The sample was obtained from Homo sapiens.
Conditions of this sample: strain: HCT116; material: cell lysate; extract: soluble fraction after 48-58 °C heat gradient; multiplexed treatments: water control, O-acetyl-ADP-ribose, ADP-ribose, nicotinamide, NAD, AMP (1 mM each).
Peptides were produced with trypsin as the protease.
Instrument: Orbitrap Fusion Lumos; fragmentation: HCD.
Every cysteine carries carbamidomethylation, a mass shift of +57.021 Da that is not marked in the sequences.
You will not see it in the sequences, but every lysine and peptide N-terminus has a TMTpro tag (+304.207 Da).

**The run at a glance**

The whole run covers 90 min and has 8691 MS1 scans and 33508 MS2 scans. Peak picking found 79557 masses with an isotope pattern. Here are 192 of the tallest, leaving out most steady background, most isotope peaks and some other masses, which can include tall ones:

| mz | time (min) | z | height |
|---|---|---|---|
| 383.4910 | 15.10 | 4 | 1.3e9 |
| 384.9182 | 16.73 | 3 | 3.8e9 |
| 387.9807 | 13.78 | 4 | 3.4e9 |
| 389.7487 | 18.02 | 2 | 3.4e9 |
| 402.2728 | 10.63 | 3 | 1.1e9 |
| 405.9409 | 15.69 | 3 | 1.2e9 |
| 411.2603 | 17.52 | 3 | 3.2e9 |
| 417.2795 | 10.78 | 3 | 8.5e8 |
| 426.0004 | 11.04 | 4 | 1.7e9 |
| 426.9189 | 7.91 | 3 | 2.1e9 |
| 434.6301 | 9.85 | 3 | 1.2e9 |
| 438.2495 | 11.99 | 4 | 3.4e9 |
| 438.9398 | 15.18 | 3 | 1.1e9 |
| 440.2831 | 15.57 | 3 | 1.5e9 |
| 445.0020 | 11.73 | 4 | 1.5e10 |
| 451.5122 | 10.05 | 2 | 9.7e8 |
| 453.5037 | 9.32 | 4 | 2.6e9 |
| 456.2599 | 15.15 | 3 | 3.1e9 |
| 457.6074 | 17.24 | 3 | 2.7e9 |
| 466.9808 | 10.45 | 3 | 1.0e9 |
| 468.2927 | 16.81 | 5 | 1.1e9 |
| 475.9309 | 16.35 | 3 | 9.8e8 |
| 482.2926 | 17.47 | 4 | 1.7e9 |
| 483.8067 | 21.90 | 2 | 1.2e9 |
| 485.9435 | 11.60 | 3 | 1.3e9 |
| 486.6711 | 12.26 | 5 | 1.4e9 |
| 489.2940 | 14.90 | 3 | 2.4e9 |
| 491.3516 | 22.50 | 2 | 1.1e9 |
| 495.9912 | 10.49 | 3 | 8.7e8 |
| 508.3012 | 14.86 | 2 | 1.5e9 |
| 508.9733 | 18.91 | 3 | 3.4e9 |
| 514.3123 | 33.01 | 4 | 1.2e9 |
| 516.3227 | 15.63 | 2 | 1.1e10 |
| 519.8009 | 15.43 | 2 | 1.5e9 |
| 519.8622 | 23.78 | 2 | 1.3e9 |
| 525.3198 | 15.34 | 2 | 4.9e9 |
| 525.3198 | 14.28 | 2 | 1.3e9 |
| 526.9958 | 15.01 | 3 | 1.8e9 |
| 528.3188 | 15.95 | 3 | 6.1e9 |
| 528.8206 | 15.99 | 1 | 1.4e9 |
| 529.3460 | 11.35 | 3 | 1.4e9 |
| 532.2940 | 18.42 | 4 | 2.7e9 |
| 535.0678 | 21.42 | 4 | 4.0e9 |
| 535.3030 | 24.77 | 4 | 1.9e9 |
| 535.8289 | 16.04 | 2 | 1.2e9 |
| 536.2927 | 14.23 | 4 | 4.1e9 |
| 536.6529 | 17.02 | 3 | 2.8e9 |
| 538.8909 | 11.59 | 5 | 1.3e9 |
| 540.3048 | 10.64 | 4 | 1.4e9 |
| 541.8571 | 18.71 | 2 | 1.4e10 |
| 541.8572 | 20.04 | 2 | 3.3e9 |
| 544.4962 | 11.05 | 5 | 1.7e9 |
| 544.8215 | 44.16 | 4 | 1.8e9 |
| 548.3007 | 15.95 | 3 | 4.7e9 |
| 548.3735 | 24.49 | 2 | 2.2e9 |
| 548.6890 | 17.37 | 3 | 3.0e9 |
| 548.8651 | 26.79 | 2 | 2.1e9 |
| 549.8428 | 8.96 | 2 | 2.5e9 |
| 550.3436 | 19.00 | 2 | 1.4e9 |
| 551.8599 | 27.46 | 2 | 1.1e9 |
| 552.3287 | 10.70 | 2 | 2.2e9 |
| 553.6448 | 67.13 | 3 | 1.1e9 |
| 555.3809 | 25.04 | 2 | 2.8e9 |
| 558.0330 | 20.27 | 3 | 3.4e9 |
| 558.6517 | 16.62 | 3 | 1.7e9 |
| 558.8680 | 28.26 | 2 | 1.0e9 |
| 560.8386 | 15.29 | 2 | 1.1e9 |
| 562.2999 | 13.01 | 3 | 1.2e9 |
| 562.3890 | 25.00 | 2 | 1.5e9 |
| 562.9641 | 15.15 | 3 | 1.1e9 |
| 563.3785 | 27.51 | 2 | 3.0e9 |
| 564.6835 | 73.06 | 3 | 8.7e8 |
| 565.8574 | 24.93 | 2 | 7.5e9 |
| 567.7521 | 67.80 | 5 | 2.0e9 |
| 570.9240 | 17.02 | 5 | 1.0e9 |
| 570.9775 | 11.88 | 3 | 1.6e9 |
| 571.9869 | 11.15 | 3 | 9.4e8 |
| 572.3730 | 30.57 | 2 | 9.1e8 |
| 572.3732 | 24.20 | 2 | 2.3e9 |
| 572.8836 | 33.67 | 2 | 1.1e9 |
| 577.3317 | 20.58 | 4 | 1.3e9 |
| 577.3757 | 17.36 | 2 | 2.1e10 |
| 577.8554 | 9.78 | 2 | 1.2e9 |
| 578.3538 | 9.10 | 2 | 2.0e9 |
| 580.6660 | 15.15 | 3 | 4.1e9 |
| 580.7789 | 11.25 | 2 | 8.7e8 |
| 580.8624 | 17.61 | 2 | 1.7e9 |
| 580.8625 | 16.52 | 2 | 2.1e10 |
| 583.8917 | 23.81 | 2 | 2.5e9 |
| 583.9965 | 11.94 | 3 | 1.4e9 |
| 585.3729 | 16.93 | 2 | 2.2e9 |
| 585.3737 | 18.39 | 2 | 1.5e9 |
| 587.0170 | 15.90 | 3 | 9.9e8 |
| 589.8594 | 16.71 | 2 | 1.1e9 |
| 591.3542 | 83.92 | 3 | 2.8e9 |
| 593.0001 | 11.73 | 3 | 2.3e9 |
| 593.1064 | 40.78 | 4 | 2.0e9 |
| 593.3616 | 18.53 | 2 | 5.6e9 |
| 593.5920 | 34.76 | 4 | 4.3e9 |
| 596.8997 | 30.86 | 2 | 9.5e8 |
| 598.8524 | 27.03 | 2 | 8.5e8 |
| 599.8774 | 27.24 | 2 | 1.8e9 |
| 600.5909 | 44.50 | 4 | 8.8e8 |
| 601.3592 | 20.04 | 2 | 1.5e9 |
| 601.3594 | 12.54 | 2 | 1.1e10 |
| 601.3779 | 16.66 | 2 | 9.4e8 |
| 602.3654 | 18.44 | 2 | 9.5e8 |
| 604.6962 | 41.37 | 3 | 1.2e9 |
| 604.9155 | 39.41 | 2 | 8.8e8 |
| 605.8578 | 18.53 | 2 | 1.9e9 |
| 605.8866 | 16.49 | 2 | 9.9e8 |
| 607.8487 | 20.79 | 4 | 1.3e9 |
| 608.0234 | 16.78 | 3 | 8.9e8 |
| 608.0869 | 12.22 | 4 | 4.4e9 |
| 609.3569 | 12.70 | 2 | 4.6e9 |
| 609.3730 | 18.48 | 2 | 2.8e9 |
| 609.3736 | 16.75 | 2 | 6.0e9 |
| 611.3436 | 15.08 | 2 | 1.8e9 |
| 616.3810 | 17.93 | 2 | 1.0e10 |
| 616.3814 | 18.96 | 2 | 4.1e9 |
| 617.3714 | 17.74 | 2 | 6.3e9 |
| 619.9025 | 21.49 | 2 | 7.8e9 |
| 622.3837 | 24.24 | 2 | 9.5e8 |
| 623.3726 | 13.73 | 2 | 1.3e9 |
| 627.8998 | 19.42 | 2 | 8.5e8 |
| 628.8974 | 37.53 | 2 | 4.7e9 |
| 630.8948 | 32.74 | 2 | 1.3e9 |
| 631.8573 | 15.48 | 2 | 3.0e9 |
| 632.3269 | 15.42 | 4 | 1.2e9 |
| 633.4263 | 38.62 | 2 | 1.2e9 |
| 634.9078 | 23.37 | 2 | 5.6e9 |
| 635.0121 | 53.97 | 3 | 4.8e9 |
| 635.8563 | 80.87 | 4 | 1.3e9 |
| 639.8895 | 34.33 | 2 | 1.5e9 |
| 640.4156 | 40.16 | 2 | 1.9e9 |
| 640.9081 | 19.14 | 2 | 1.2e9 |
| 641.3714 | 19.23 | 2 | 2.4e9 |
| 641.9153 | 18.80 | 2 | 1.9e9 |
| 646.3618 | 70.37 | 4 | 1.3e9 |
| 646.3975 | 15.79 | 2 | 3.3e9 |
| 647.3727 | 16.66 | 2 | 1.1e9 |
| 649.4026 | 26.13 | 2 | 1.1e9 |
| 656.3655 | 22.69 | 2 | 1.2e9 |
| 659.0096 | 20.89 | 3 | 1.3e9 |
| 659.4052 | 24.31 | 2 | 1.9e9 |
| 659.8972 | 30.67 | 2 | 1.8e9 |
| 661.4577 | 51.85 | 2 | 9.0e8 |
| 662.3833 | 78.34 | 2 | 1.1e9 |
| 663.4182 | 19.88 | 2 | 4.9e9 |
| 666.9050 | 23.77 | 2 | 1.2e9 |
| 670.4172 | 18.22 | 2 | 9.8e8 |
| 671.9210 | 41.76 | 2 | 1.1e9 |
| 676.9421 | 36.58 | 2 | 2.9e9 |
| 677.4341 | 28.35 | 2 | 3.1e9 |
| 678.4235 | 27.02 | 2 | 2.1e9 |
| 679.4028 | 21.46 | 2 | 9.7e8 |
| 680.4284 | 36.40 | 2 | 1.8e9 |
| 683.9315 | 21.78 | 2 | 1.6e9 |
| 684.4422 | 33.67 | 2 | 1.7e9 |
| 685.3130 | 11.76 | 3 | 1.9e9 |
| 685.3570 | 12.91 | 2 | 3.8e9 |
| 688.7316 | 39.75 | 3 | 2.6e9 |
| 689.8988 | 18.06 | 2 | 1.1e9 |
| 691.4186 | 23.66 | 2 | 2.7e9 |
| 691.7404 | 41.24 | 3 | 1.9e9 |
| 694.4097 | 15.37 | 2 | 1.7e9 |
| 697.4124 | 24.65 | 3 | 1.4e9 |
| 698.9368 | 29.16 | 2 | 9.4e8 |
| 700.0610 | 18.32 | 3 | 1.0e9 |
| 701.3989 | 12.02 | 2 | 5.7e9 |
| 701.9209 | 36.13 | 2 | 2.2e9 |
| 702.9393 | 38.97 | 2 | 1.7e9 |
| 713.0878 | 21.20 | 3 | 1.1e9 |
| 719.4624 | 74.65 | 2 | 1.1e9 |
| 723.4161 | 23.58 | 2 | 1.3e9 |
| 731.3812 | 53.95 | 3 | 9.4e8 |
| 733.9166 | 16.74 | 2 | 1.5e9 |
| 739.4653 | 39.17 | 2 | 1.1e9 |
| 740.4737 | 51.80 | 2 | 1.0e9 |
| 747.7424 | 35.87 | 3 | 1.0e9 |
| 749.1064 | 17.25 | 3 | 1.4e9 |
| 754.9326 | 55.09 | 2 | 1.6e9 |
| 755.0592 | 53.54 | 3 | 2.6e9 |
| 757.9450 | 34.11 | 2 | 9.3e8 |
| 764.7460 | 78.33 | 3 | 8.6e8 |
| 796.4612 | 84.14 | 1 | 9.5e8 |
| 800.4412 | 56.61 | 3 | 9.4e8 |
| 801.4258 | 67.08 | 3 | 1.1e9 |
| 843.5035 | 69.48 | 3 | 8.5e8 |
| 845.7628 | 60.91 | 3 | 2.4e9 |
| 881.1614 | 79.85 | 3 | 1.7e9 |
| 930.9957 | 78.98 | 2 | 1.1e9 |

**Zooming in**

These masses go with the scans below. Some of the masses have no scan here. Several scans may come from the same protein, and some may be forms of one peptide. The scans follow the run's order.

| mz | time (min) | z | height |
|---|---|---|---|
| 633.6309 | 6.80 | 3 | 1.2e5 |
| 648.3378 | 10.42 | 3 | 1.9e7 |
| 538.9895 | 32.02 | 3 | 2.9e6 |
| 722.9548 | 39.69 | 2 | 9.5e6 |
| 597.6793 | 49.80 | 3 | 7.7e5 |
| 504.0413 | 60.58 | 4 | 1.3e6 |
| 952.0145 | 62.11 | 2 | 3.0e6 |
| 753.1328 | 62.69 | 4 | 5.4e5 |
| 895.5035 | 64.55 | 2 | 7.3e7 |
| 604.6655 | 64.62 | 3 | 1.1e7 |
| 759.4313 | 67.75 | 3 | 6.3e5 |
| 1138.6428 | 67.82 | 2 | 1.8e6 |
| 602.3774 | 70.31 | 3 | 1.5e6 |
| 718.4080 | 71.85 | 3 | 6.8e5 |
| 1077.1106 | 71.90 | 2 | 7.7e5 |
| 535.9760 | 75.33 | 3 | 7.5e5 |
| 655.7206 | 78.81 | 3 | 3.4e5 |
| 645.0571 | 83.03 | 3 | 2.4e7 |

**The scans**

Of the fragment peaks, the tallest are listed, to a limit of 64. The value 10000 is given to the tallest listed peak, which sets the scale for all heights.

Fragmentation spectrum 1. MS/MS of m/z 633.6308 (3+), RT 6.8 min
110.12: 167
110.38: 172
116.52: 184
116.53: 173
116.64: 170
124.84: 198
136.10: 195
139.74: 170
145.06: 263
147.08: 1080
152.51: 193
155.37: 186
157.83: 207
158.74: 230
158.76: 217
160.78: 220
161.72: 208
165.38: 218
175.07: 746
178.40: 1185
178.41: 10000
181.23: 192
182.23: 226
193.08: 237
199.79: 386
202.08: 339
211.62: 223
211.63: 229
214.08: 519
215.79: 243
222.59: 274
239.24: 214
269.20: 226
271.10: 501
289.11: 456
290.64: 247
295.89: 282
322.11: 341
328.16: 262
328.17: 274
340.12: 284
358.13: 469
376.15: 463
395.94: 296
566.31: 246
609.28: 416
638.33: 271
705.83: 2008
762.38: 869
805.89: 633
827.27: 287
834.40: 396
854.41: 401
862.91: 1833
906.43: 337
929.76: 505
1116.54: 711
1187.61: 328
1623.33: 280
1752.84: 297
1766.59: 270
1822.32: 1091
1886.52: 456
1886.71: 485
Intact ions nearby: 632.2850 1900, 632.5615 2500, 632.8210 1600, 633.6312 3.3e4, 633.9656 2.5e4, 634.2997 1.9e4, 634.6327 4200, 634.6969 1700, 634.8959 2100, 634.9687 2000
Peak identities: none made
Top hit: unassigned

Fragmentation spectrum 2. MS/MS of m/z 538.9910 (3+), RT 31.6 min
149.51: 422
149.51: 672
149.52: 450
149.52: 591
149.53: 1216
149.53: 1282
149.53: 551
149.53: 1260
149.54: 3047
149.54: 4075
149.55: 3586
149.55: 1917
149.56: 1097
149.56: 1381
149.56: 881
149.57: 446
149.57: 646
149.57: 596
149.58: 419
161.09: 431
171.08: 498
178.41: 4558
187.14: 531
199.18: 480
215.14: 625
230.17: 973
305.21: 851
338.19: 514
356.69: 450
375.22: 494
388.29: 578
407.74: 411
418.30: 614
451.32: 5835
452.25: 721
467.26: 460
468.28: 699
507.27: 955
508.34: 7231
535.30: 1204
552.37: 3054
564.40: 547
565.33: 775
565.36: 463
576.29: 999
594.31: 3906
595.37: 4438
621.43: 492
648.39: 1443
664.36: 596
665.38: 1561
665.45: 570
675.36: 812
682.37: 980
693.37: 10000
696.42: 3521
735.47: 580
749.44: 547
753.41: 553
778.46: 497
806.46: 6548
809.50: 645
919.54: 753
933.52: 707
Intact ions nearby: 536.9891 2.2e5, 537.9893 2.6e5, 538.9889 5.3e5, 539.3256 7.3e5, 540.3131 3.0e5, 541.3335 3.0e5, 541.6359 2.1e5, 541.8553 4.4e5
Peak identities: y1 at 451.32, y2 at 508.34, y3 at 595.37, y4 at 696.42, y5 at 809.50, b2 at 507.27, b3 at 594.31, b4 at 693.37, b5 at 806.46, b6 at 919.54, b3-18 at 576.29, b4-18 at 675.36, a4 at 665.38, a5 at 778.46, internal LT-28 at 187.14, internal LT at 215.14, tag ion at 305.21
Top hit: SDSVLLTSGK
Confidence: 99%
Source protein: Bridge-like lipid transfer protein family member 3B (BLTP3B, A0JNW5)

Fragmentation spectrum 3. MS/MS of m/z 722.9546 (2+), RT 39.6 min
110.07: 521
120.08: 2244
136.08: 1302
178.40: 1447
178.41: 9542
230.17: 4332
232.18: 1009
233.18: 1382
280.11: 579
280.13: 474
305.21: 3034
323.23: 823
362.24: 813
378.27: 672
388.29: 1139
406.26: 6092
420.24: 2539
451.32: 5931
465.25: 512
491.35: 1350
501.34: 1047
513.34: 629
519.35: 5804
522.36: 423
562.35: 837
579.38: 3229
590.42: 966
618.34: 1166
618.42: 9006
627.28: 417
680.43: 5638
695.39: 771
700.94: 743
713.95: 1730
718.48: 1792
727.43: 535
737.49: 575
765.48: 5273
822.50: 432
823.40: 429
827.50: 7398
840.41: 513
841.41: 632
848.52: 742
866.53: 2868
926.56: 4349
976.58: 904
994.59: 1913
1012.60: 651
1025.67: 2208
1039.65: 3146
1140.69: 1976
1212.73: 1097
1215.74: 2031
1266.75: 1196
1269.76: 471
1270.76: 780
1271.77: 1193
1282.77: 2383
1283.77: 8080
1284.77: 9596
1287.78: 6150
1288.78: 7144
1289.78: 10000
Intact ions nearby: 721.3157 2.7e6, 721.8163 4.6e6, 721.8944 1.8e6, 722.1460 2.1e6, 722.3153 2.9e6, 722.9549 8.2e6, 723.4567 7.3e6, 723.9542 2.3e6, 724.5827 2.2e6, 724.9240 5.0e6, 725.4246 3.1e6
Peak identities: y1 at 451.32, y2 at 579.38, y3 at 680.43, y4 at 827.50, y5 at 926.56, y6 at 1039.65, b1 at 406.26, b2 at 519.35, b3 at 618.42, b4 at 765.48, b5 at 866.53, b6 at 994.59, y2-17 at 562.35, b2-18 at 501.34, b5-18 at 848.52, b6-18 at 976.58, a1 at 378.27, a2 at 491.35, a3 at 590.42, a4 at 737.49, precursor-18^2 at 713.95, imm F at 120.08, tag ion at 305.21
Top hit: TIVFTQK
Confidence: 99%
Source protein: Kinesin-like protein KIF1B (KIF1B, O60333)

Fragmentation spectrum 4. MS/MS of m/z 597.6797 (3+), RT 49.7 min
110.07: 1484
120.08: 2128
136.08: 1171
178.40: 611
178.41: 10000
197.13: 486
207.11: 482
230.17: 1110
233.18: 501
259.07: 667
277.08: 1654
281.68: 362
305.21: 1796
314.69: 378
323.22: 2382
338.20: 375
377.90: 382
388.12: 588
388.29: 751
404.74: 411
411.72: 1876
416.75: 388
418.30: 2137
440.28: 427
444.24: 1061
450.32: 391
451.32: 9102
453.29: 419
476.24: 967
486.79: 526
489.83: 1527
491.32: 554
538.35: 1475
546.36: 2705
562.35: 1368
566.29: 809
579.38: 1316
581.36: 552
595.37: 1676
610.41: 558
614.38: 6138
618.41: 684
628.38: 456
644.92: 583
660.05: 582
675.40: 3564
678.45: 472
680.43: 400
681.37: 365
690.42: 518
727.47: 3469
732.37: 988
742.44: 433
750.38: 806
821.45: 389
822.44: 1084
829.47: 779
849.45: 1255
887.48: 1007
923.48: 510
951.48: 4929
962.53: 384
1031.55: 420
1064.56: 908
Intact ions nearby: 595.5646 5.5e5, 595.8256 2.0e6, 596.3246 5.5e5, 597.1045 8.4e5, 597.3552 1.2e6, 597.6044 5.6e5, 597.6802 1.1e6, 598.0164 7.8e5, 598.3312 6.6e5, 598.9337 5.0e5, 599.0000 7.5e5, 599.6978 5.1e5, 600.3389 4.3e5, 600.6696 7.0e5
Peak identities: y1 at 451.32, y2 at 614.38, y3 at 727.47, b1 at 418.30, b2 at 546.36, b3 at 675.40, b4 at 822.44, b5 at 951.48, b6 at 1064.56, b5-64 at 887.48, a5 at 923.48, imm Y at 136.08, tag ion at 305.21
Top hit: LQEM[Oxidation]EILYK
Confidence: 99%
Source protein: Kinesin-like protein KIF1B (KIF1B, O60333)

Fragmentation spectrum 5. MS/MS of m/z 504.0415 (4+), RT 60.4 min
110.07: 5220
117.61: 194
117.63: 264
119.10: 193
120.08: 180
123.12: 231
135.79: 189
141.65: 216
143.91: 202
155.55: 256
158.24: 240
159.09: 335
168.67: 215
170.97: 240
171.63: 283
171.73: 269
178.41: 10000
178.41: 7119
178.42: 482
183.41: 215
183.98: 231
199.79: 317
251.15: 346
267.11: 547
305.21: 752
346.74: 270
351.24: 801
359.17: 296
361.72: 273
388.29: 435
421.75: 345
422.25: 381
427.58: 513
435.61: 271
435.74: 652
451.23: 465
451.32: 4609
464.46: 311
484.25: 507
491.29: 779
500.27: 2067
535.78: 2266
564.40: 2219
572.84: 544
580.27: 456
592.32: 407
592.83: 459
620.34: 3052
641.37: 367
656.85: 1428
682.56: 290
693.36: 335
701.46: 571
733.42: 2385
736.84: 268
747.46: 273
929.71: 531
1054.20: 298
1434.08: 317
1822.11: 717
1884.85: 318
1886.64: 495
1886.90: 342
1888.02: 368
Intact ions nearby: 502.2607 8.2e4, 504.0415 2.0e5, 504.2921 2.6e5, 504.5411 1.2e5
Peak identities: y1 at 451.32, y2 at 564.40, y3 at 701.46, y3^2 at 351.24, y8^3 at 427.58, b1 at 491.29, b2 at 620.34, b3 at 733.42, b4^2 at 435.74, b5^2 at 500.27, b6^2 at 535.78, b7^2 at 592.32, b8^2 at 656.85, internal LH at 251.15, internal HE at 267.11, internal LHEA at 451.23, imm H at 110.07, imm W at 159.09, tag ion at 305.21, b7^2 13C at 592.83
Top hit: WELHEALEHLK
Confidence: 99%
Source protein: E3 ubiquitin-protein ligase TRIM68 (TRIM68, Q6AZZ1)

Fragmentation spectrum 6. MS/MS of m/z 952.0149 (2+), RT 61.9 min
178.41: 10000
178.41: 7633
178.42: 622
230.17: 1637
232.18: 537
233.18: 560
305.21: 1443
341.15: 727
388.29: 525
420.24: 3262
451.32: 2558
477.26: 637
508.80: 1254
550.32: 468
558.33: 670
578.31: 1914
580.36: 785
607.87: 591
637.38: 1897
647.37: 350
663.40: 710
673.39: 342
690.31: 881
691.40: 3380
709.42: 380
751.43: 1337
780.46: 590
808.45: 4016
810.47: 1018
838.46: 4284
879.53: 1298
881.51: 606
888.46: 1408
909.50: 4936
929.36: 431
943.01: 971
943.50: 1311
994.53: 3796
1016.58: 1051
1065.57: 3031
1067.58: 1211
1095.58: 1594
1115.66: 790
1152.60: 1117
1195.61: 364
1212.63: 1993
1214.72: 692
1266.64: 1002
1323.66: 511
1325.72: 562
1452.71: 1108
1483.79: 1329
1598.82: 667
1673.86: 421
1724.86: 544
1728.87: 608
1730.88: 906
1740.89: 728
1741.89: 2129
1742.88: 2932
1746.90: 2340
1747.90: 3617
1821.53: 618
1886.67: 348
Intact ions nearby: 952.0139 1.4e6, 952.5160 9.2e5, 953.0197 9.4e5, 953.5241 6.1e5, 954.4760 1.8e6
Peak identities: y1 at 451.32, y2 at 580.36, y3 at 637.38, y4 at 751.43, y5 at 808.45, y6 at 994.53, y7 at 1065.57, y8 at 1212.63, y9 at 1325.72, y11 at 1483.79, b1 at 420.24, b2 at 477.26, b3 at 578.31, b4 at 691.40, b5 at 838.46, b6 at 909.50, b7 at 1095.58, b8 at 1152.60, b9 at 1266.64, b10 at 1323.66, b11 at 1452.71, y8-17 at 1195.61, b4-18 at 673.39, a3 at 550.32, a4 at 663.40, a5 at 810.47, a6 at 881.51, a7 at 1067.58, precursor-18^2 at 943.01, precursor-17^2 at 943.50, tag ion at 305.21
Top hit: DGTLFAWGNGEK
Confidence: 99%
Source protein: Eukaryotic translation initiation factor 2A (EIF2A, Q9BY44)

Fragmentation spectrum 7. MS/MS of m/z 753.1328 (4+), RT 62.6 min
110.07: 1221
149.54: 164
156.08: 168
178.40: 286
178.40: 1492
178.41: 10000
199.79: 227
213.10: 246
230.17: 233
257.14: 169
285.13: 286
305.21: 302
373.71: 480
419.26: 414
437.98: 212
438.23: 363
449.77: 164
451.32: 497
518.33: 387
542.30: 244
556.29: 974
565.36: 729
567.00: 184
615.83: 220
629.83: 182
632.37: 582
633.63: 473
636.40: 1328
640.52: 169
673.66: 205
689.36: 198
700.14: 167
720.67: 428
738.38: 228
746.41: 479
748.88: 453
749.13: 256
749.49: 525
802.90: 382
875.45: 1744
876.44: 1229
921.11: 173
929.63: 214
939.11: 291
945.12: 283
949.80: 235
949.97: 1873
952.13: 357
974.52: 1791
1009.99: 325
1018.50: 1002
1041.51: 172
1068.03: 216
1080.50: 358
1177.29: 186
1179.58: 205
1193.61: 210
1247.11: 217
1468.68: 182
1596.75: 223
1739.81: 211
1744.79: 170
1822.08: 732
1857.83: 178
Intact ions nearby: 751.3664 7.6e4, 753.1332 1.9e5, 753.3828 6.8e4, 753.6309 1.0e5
Peak identities: y1 at 451.32, y2 at 565.36, y3 at 636.40, y4 at 749.49, y11^2 at 802.90, y12^2 at 876.44, y13^2 at 949.97, y14^2 at 1018.50, y15^2 at 1068.03, b1 at 419.26, b2 at 518.33, b3 at 632.37, b4 at 746.41, b5 at 875.45, b6 at 974.52, b7^2 at 556.29, b8^2 at 629.83, b15^2 at 1080.50, y14-17^2 at 1009.99, precursor-17^4 at 748.88, internal HF-28 at 257.14, internal HF at 285.13, imm H at 110.07, tag ion at 305.21, precursor-17^4 13C at 749.13
Top hit: NVNNEVHFFENNNFNTIANK with a sodium ion in place of a proton (+21.982 Da); the site is not settled
Confidence: 90%
Source protein: Eukaryotic translation initiation factor 2A (EIF2A, Q9BY44)

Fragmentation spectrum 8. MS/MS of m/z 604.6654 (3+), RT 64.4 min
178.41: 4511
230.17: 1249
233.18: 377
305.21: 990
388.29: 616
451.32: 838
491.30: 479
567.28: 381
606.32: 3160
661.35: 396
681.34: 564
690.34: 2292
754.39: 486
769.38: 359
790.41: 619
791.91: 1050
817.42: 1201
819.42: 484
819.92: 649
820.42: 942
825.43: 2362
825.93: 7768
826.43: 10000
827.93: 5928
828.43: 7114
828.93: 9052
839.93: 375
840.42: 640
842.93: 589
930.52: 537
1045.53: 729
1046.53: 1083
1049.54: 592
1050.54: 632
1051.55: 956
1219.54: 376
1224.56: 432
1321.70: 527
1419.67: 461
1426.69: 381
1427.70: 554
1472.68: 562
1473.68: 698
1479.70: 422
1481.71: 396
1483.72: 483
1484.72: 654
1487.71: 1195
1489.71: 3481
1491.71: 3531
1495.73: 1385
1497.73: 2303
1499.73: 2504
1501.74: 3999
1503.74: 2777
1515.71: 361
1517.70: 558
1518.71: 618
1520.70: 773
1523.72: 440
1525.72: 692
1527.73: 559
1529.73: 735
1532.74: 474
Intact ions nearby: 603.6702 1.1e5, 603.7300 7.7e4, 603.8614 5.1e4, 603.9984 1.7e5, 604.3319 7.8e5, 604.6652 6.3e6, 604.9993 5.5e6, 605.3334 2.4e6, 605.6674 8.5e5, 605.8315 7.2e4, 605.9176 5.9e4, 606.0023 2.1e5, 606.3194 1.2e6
Peak identities: y1 at 451.32, y5 at 930.52, y8 at 1321.70, y8^2 at 661.35, b1 at 491.30, b2 at 606.32, b3 at 769.38, tag ion at 305.21
Top hit: WDYLTQVEK + a sodium ion in place of a proton (+21.982 Da) (site open)
Confidence: 25%
Not ruled out: none of these (75%)
Source protein: Calcyclin-binding protein (CACYBP, Q9HB71), if the peptide is right

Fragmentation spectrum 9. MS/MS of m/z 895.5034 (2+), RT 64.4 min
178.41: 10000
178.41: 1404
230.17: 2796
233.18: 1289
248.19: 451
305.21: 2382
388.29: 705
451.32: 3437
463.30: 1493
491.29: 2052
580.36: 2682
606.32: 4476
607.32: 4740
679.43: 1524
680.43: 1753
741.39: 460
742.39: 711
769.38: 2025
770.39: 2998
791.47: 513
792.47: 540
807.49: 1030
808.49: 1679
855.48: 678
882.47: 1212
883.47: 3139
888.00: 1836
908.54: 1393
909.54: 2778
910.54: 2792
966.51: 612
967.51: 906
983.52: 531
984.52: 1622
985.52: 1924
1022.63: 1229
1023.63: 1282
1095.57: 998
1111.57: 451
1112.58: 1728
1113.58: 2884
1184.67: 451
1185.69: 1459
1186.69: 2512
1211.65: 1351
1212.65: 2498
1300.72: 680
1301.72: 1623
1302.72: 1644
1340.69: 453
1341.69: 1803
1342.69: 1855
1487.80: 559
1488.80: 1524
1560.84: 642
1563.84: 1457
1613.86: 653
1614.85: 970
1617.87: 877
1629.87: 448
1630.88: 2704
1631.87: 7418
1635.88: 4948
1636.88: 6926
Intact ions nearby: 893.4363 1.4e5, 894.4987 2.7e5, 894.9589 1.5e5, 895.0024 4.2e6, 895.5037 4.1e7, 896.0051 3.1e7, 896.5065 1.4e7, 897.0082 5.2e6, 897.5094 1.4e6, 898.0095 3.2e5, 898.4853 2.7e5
Peak identities: y1 at 451.32, y2 at 580.36, y3 at 679.43, y4 at 807.49, y5 at 908.54, b1 at 491.29, b2 at 606.32, b3 at 769.38, b4 at 882.47, b5 at 983.52, b6 at 1111.57, a1 at 463.30, a3 at 741.39, tag ion at 305.21
Top hit: WDYLTQVEK
Confidence: 99%
Source protein: Calcyclin-binding protein (CACYBP, Q9HB71)

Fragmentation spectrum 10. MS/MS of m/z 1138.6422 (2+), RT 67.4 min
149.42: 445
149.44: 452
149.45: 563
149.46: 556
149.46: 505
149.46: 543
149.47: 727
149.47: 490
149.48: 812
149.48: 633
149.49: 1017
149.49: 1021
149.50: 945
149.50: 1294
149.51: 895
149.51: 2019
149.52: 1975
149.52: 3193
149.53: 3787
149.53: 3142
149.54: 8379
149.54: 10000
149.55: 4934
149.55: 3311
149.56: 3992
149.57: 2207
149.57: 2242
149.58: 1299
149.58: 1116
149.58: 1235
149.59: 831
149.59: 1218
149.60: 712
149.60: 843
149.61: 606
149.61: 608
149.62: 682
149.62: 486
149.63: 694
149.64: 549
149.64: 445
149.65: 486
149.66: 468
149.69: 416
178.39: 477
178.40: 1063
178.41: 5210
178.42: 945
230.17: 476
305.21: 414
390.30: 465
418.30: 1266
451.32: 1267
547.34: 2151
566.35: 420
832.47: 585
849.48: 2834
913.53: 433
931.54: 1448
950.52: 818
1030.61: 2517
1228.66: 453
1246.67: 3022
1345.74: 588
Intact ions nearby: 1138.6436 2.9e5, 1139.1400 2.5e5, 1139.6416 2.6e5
Peak identities: y1 at 451.32, y2 at 566.35, y4 at 849.48, y5 at 950.52, y8 at 1246.67, y9 at 1345.74, b1 at 418.30, b2 at 547.34, b5 at 832.47, b6 at 931.54, b7 at 1030.61, y8-18 at 1228.66, b6-18 at 913.53, a1 at 390.30, tag ion at 305.21
Top hit: IEPSTVVPAQTPWDK
Confidence: 99%
Source protein: Presequence protease, mitochondrial (PITRM1, Q5JRX3)

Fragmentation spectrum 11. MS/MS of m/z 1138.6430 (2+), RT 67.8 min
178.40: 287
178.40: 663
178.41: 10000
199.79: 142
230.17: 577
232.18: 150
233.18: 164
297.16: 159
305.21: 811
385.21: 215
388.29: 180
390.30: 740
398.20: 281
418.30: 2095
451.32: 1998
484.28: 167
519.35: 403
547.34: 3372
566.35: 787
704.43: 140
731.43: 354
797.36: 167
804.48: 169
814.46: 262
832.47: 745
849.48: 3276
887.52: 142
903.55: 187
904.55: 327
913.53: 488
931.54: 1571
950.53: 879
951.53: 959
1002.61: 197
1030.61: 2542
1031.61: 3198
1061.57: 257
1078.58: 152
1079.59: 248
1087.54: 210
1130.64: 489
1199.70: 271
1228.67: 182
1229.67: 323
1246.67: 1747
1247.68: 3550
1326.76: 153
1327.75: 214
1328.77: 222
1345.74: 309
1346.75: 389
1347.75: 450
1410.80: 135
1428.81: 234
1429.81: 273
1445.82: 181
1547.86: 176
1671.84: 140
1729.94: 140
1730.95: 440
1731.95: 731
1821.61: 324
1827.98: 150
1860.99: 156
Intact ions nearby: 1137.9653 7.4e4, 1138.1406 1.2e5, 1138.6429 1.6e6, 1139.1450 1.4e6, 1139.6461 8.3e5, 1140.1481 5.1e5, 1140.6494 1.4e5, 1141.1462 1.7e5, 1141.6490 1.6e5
Same precursor as scan 10 and at about the same time. The peaks in common include that scan's b6, b7, y1, y2, y4, y5, y8 and y9.
Peak identities: y1 at 451.32, y2 at 566.35, y4 at 849.48, y5 at 950.53, y6 at 1078.58, y8 at 1246.67, y9 at 1345.74, y13 at 1729.94, b1 at 418.30, b2 at 547.34, b4 at 731.43, b5 at 832.47, b6 at 931.54, b7 at 1030.61, b10 at 1326.76, y8-18 at 1228.67, b5-18 at 814.46, b6-18 at 913.53, a1 at 390.30, a2 at 519.35, a5 at 804.48, a6 at 903.55, a7 at 1002.61, internal PAQ at 297.16, internal PSTV at 385.21, internal PAQT at 398.20, internal PSTVV at 484.28, tag ion at 305.21, y5 13C at 951.53, b7 13C at 1031.61, y9 13C at 1346.75, y9 13C2 at 1347.75
Top hit: IEPSTVVPAQTPWDK
Confidence: 99%
Source protein: Presequence protease, mitochondrial (PITRM1, Q5JRX3)

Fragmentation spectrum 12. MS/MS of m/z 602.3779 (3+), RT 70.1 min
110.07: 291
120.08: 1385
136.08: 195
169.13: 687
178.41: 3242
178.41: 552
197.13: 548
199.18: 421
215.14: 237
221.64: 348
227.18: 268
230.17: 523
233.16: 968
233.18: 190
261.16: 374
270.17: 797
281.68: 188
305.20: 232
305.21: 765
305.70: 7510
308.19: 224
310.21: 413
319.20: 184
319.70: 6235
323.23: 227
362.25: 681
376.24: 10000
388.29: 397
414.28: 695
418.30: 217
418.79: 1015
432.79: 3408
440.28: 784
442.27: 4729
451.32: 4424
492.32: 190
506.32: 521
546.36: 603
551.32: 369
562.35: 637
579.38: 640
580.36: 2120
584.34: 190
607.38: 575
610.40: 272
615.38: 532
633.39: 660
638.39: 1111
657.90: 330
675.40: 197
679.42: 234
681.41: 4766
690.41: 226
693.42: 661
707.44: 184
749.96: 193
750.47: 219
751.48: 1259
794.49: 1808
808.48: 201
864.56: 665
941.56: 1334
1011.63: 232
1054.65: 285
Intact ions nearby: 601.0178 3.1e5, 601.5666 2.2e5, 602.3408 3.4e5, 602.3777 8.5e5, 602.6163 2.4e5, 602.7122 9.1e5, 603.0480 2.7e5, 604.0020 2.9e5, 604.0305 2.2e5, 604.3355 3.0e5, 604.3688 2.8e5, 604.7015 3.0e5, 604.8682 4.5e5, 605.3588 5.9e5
Peak identities: y1 at 451.32, y2 at 580.36, y3 at 681.41, y4 at 794.49, y5 at 941.56, y6 at 1054.65, b1 at 442.27, b1^2 at 221.64, b2^2 at 270.17, b3 at 638.39, b3^2 at 319.70, b4 at 751.48, b4^2 at 376.24, b5 at 864.56, b5^2 at 432.79, b6 at 1011.63, b6^2 at 506.32, y2-18 at 562.35, y2-18^2 at 281.68, b2-18^2 at 261.16, a1 at 414.28, a3 at 610.40, internal PV-28 at 169.13, internal PV at 197.13, internal LI-28 at 199.18, internal IT at 215.14, internal LI at 227.18, internal PVL at 310.21, imm H at 110.07, imm F at 120.08, tag ion at 305.21
Top hit: HPVLIFITEK
Confidence: 99%
Source protein: Nucleolar protein 11 (NOL11, Q9H8H0)

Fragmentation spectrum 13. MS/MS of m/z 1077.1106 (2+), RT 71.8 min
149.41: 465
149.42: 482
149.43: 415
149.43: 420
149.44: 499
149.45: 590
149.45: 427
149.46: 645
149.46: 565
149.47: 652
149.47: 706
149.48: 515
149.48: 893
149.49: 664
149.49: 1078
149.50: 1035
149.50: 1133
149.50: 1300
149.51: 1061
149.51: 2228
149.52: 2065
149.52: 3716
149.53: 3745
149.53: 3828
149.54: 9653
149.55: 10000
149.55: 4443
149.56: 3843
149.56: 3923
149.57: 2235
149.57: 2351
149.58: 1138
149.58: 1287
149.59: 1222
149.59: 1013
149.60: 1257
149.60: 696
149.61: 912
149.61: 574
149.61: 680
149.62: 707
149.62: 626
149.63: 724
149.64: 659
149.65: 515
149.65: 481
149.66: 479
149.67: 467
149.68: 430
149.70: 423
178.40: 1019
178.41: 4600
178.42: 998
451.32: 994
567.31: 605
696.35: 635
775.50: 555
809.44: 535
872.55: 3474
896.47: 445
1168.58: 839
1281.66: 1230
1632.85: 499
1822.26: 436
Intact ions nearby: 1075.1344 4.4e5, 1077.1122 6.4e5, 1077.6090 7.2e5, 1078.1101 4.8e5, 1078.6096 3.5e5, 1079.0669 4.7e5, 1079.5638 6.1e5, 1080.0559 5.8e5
Peak identities: y1 at 451.32, y4 at 775.50, y5 at 872.55, b2 at 567.31, b3 at 696.35, b4 at 809.44, b5 at 896.47, b8 at 1168.58, b9 at 1281.66
Top hit: FDELSASNLPPNLK
Confidence: 90%
Source protein: Large ribosomal subunit protein mL50 (MRPL50, Q8N5N7)

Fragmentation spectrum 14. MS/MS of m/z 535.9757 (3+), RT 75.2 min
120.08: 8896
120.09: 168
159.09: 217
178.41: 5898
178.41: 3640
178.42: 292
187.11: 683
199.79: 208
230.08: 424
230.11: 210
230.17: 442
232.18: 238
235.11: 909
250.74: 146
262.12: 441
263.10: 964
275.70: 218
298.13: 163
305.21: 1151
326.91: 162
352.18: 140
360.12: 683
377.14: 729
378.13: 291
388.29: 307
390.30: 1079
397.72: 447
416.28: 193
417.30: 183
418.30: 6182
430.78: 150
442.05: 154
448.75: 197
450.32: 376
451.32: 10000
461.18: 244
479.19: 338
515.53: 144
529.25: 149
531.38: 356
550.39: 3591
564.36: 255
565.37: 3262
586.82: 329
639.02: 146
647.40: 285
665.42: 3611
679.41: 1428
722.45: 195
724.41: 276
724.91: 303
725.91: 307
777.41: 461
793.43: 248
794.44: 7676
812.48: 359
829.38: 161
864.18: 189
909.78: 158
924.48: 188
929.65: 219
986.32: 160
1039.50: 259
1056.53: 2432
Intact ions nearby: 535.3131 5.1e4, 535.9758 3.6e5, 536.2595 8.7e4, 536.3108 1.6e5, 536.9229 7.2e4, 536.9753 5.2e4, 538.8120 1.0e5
Peak identities: y1 at 451.32, y2 at 550.39, y2^2 at 275.70, y3 at 665.42, y4 at 812.48, b1 at 418.30, b2 at 565.37, b3 at 679.41, b4 at 794.44, b6 at 1056.53, y3-18 at 647.40, b4-17 at 777.41, b5-17 at 924.48, b6-17 at 1039.50, a1 at 390.30, internal ND at 230.08, internal DF-28 at 235.11, internal FN at 262.12, internal DF at 263.10, internal FND at 377.14, internal DFD at 378.13, imm F at 120.08, tag ion at 305.21
Top hit: LFNDFDVK
Confidence: 99%
Source protein: Bridge-like lipid transfer protein family member 3B (BLTP3B, A0JNW5)

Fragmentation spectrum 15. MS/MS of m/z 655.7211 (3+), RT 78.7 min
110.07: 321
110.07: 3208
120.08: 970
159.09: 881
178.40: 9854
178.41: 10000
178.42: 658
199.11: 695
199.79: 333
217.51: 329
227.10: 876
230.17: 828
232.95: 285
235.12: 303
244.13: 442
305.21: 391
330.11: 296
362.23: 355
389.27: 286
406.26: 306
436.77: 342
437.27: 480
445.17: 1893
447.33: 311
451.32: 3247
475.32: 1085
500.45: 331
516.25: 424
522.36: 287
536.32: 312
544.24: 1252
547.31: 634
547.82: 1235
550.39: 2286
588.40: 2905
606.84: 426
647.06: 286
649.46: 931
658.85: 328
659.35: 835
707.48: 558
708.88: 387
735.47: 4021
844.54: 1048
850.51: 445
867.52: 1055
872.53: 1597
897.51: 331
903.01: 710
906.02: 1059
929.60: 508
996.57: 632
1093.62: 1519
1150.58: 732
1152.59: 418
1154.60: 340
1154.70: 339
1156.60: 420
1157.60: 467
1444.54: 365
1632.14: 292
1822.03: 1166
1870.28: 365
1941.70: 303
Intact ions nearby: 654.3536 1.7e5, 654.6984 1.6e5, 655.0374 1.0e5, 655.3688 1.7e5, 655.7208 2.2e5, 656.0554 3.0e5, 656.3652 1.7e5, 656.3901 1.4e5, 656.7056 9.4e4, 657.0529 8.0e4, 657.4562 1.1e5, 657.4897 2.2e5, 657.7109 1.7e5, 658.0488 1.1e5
Peak identities: y1 at 451.32, y2 at 550.39, y3 at 649.46, y4 at 867.52, y5 at 996.57, y6 at 1093.62, y6^2 at 547.31, b1 at 362.23, b2 at 475.32, b3 at 588.40, b4 at 735.47, b5 at 872.53, b5^2 at 436.77, b8^2 at 658.85, y4-17 at 850.51, y7-18^2 at 606.84, a2 at 447.33, a4 at 707.48, a5 at 844.54, internal PEW[Dioxidation] at 445.17, internal PEW[Dioxidation]V at 544.24, imm H at 110.07, imm F at 120.08, imm W at 159.09, tag ion at 305.21
Top hit: GLLFHPEW[Dioxidation]VVK
Confidence: 90%
Source protein: Transportin-2 (TNPO2, O14787)

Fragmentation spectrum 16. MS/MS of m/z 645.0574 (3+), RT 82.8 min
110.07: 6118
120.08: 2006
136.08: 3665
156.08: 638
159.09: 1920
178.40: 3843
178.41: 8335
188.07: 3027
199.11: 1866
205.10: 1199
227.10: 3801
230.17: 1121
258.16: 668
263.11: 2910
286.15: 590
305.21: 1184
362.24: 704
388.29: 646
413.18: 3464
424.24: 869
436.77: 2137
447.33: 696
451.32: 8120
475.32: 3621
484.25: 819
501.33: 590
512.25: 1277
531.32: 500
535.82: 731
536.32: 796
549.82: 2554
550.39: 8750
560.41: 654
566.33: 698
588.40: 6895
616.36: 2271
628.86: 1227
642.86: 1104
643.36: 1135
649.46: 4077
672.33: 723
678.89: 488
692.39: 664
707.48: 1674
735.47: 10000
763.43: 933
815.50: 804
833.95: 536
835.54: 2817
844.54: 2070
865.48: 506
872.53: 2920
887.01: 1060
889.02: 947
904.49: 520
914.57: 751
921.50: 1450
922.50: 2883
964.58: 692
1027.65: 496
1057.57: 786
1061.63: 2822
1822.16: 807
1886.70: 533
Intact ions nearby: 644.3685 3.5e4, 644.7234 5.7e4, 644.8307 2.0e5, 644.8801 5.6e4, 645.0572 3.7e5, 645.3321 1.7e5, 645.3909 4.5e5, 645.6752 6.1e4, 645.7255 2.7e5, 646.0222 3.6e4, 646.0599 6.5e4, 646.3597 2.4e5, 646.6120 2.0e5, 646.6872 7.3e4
Against scan 15, this peptide measures about 31.99 Da lighter. Shared peaks include that scan's b2, b3, b4, b5, b5^2, y1, y2 and y3. Moved by the same mass, divided by the ion's charge: scan 15's b8^2 to 642.86, y4 to 835.54, y5 to 964.58, y6 to 1061.63, y6^2 to 531.32.
Peak identities: y1 at 451.32, y2 at 550.39, y3 at 649.46, y4 at 835.54, y5 at 964.58, y6 at 1061.63, y6^2 at 531.32, b1 at 362.24, b2 at 475.32, b3 at 588.40, b4 at 735.47, b5 at 872.53, b5^2 at 436.77, b7^2 at 549.82, b8^2 at 642.86, b9^2 at 692.39, a2 at 447.33, a3 at 560.41, a4 at 707.48, a5 at 844.54, internal PE-28 at 199.11, internal PE at 227.10, internal WV-28 at 258.16, internal WV at 286.15, internal PEW at 413.18, internal PEWV at 512.25, imm H at 110.07, imm F at 120.08, imm W at 159.09, tag ion at 305.21, b8^2 13C at 643.36
Top hit: GLLFHPEWVVK
Confidence: 99%
Source protein: Transportin-2 (TNPO2, O14787)

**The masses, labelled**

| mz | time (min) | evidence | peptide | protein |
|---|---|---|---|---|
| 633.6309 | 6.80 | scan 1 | unknown | - |
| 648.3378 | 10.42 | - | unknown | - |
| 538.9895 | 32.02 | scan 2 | SDSVLLTSGK | BLTP3B |
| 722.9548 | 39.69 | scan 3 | TIVFTQK | KIF1B |
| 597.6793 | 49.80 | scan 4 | LQEM[Oxidation]EILYK | KIF1B |
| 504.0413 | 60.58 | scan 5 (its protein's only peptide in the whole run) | WELHEALEHLK | TRIM68 (rests on one peptide) |
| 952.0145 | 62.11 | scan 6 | DGTLFAWGNGEK | EIF2A |
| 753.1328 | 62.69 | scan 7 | NVNNEVHFFENNNFNTIANK with a sodium ion in place of a proton (+21.982 Da) (unlocalised) | EIF2A |
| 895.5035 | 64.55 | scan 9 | WDYLTQVEK | CACYBP |
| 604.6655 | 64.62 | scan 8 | WDYLTQVEK and a sodium ion in place of a proton (+21.982 Da), position not fixed by the fragments (only a guess) | CACYBP, if the peptide is right |
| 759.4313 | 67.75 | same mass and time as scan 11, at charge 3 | IEPSTVVPAQTPWDK | PITRM1 |
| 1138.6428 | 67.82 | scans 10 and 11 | IEPSTVVPAQTPWDK | PITRM1 |
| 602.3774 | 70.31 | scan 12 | HPVLIFITEK | NOL11 |
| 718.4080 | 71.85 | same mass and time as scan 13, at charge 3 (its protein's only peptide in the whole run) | FDELSASNLPPNLK | MRPL50 (rests on one peptide) |
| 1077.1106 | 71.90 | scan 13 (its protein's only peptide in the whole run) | FDELSASNLPPNLK | MRPL50 (rests on one peptide) |
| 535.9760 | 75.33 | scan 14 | LFNDFDVK | BLTP3B |
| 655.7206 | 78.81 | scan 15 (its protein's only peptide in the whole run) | GLLFHPEW[Dioxidation]VVK | TNPO2 (rests on one peptide) |
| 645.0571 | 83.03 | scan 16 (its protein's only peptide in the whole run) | GLLFHPEWVVK | TNPO2 (rests on one peptide) |

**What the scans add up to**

- Scans 2 and 14: 2 peptides of Bridge-like lipid transfer protein family member 3B (BLTP3B, A0JNW5). These scans cover residues 309-316 and 1377-1386 of its 1464 residues.
- Scans 3 and 4: 2 peptides of Kinesin-like protein KIF1B (KIF1B, O60333). These scans cover residues 222-228 and 682-690 of its 1816 residues.
- Scans 6 and 7: 2 peptides of Eukaryotic translation initiation factor 2A (EIF2A, Q9BY44). These scans cover residues 47-58 and 145-164 of its 585 residues.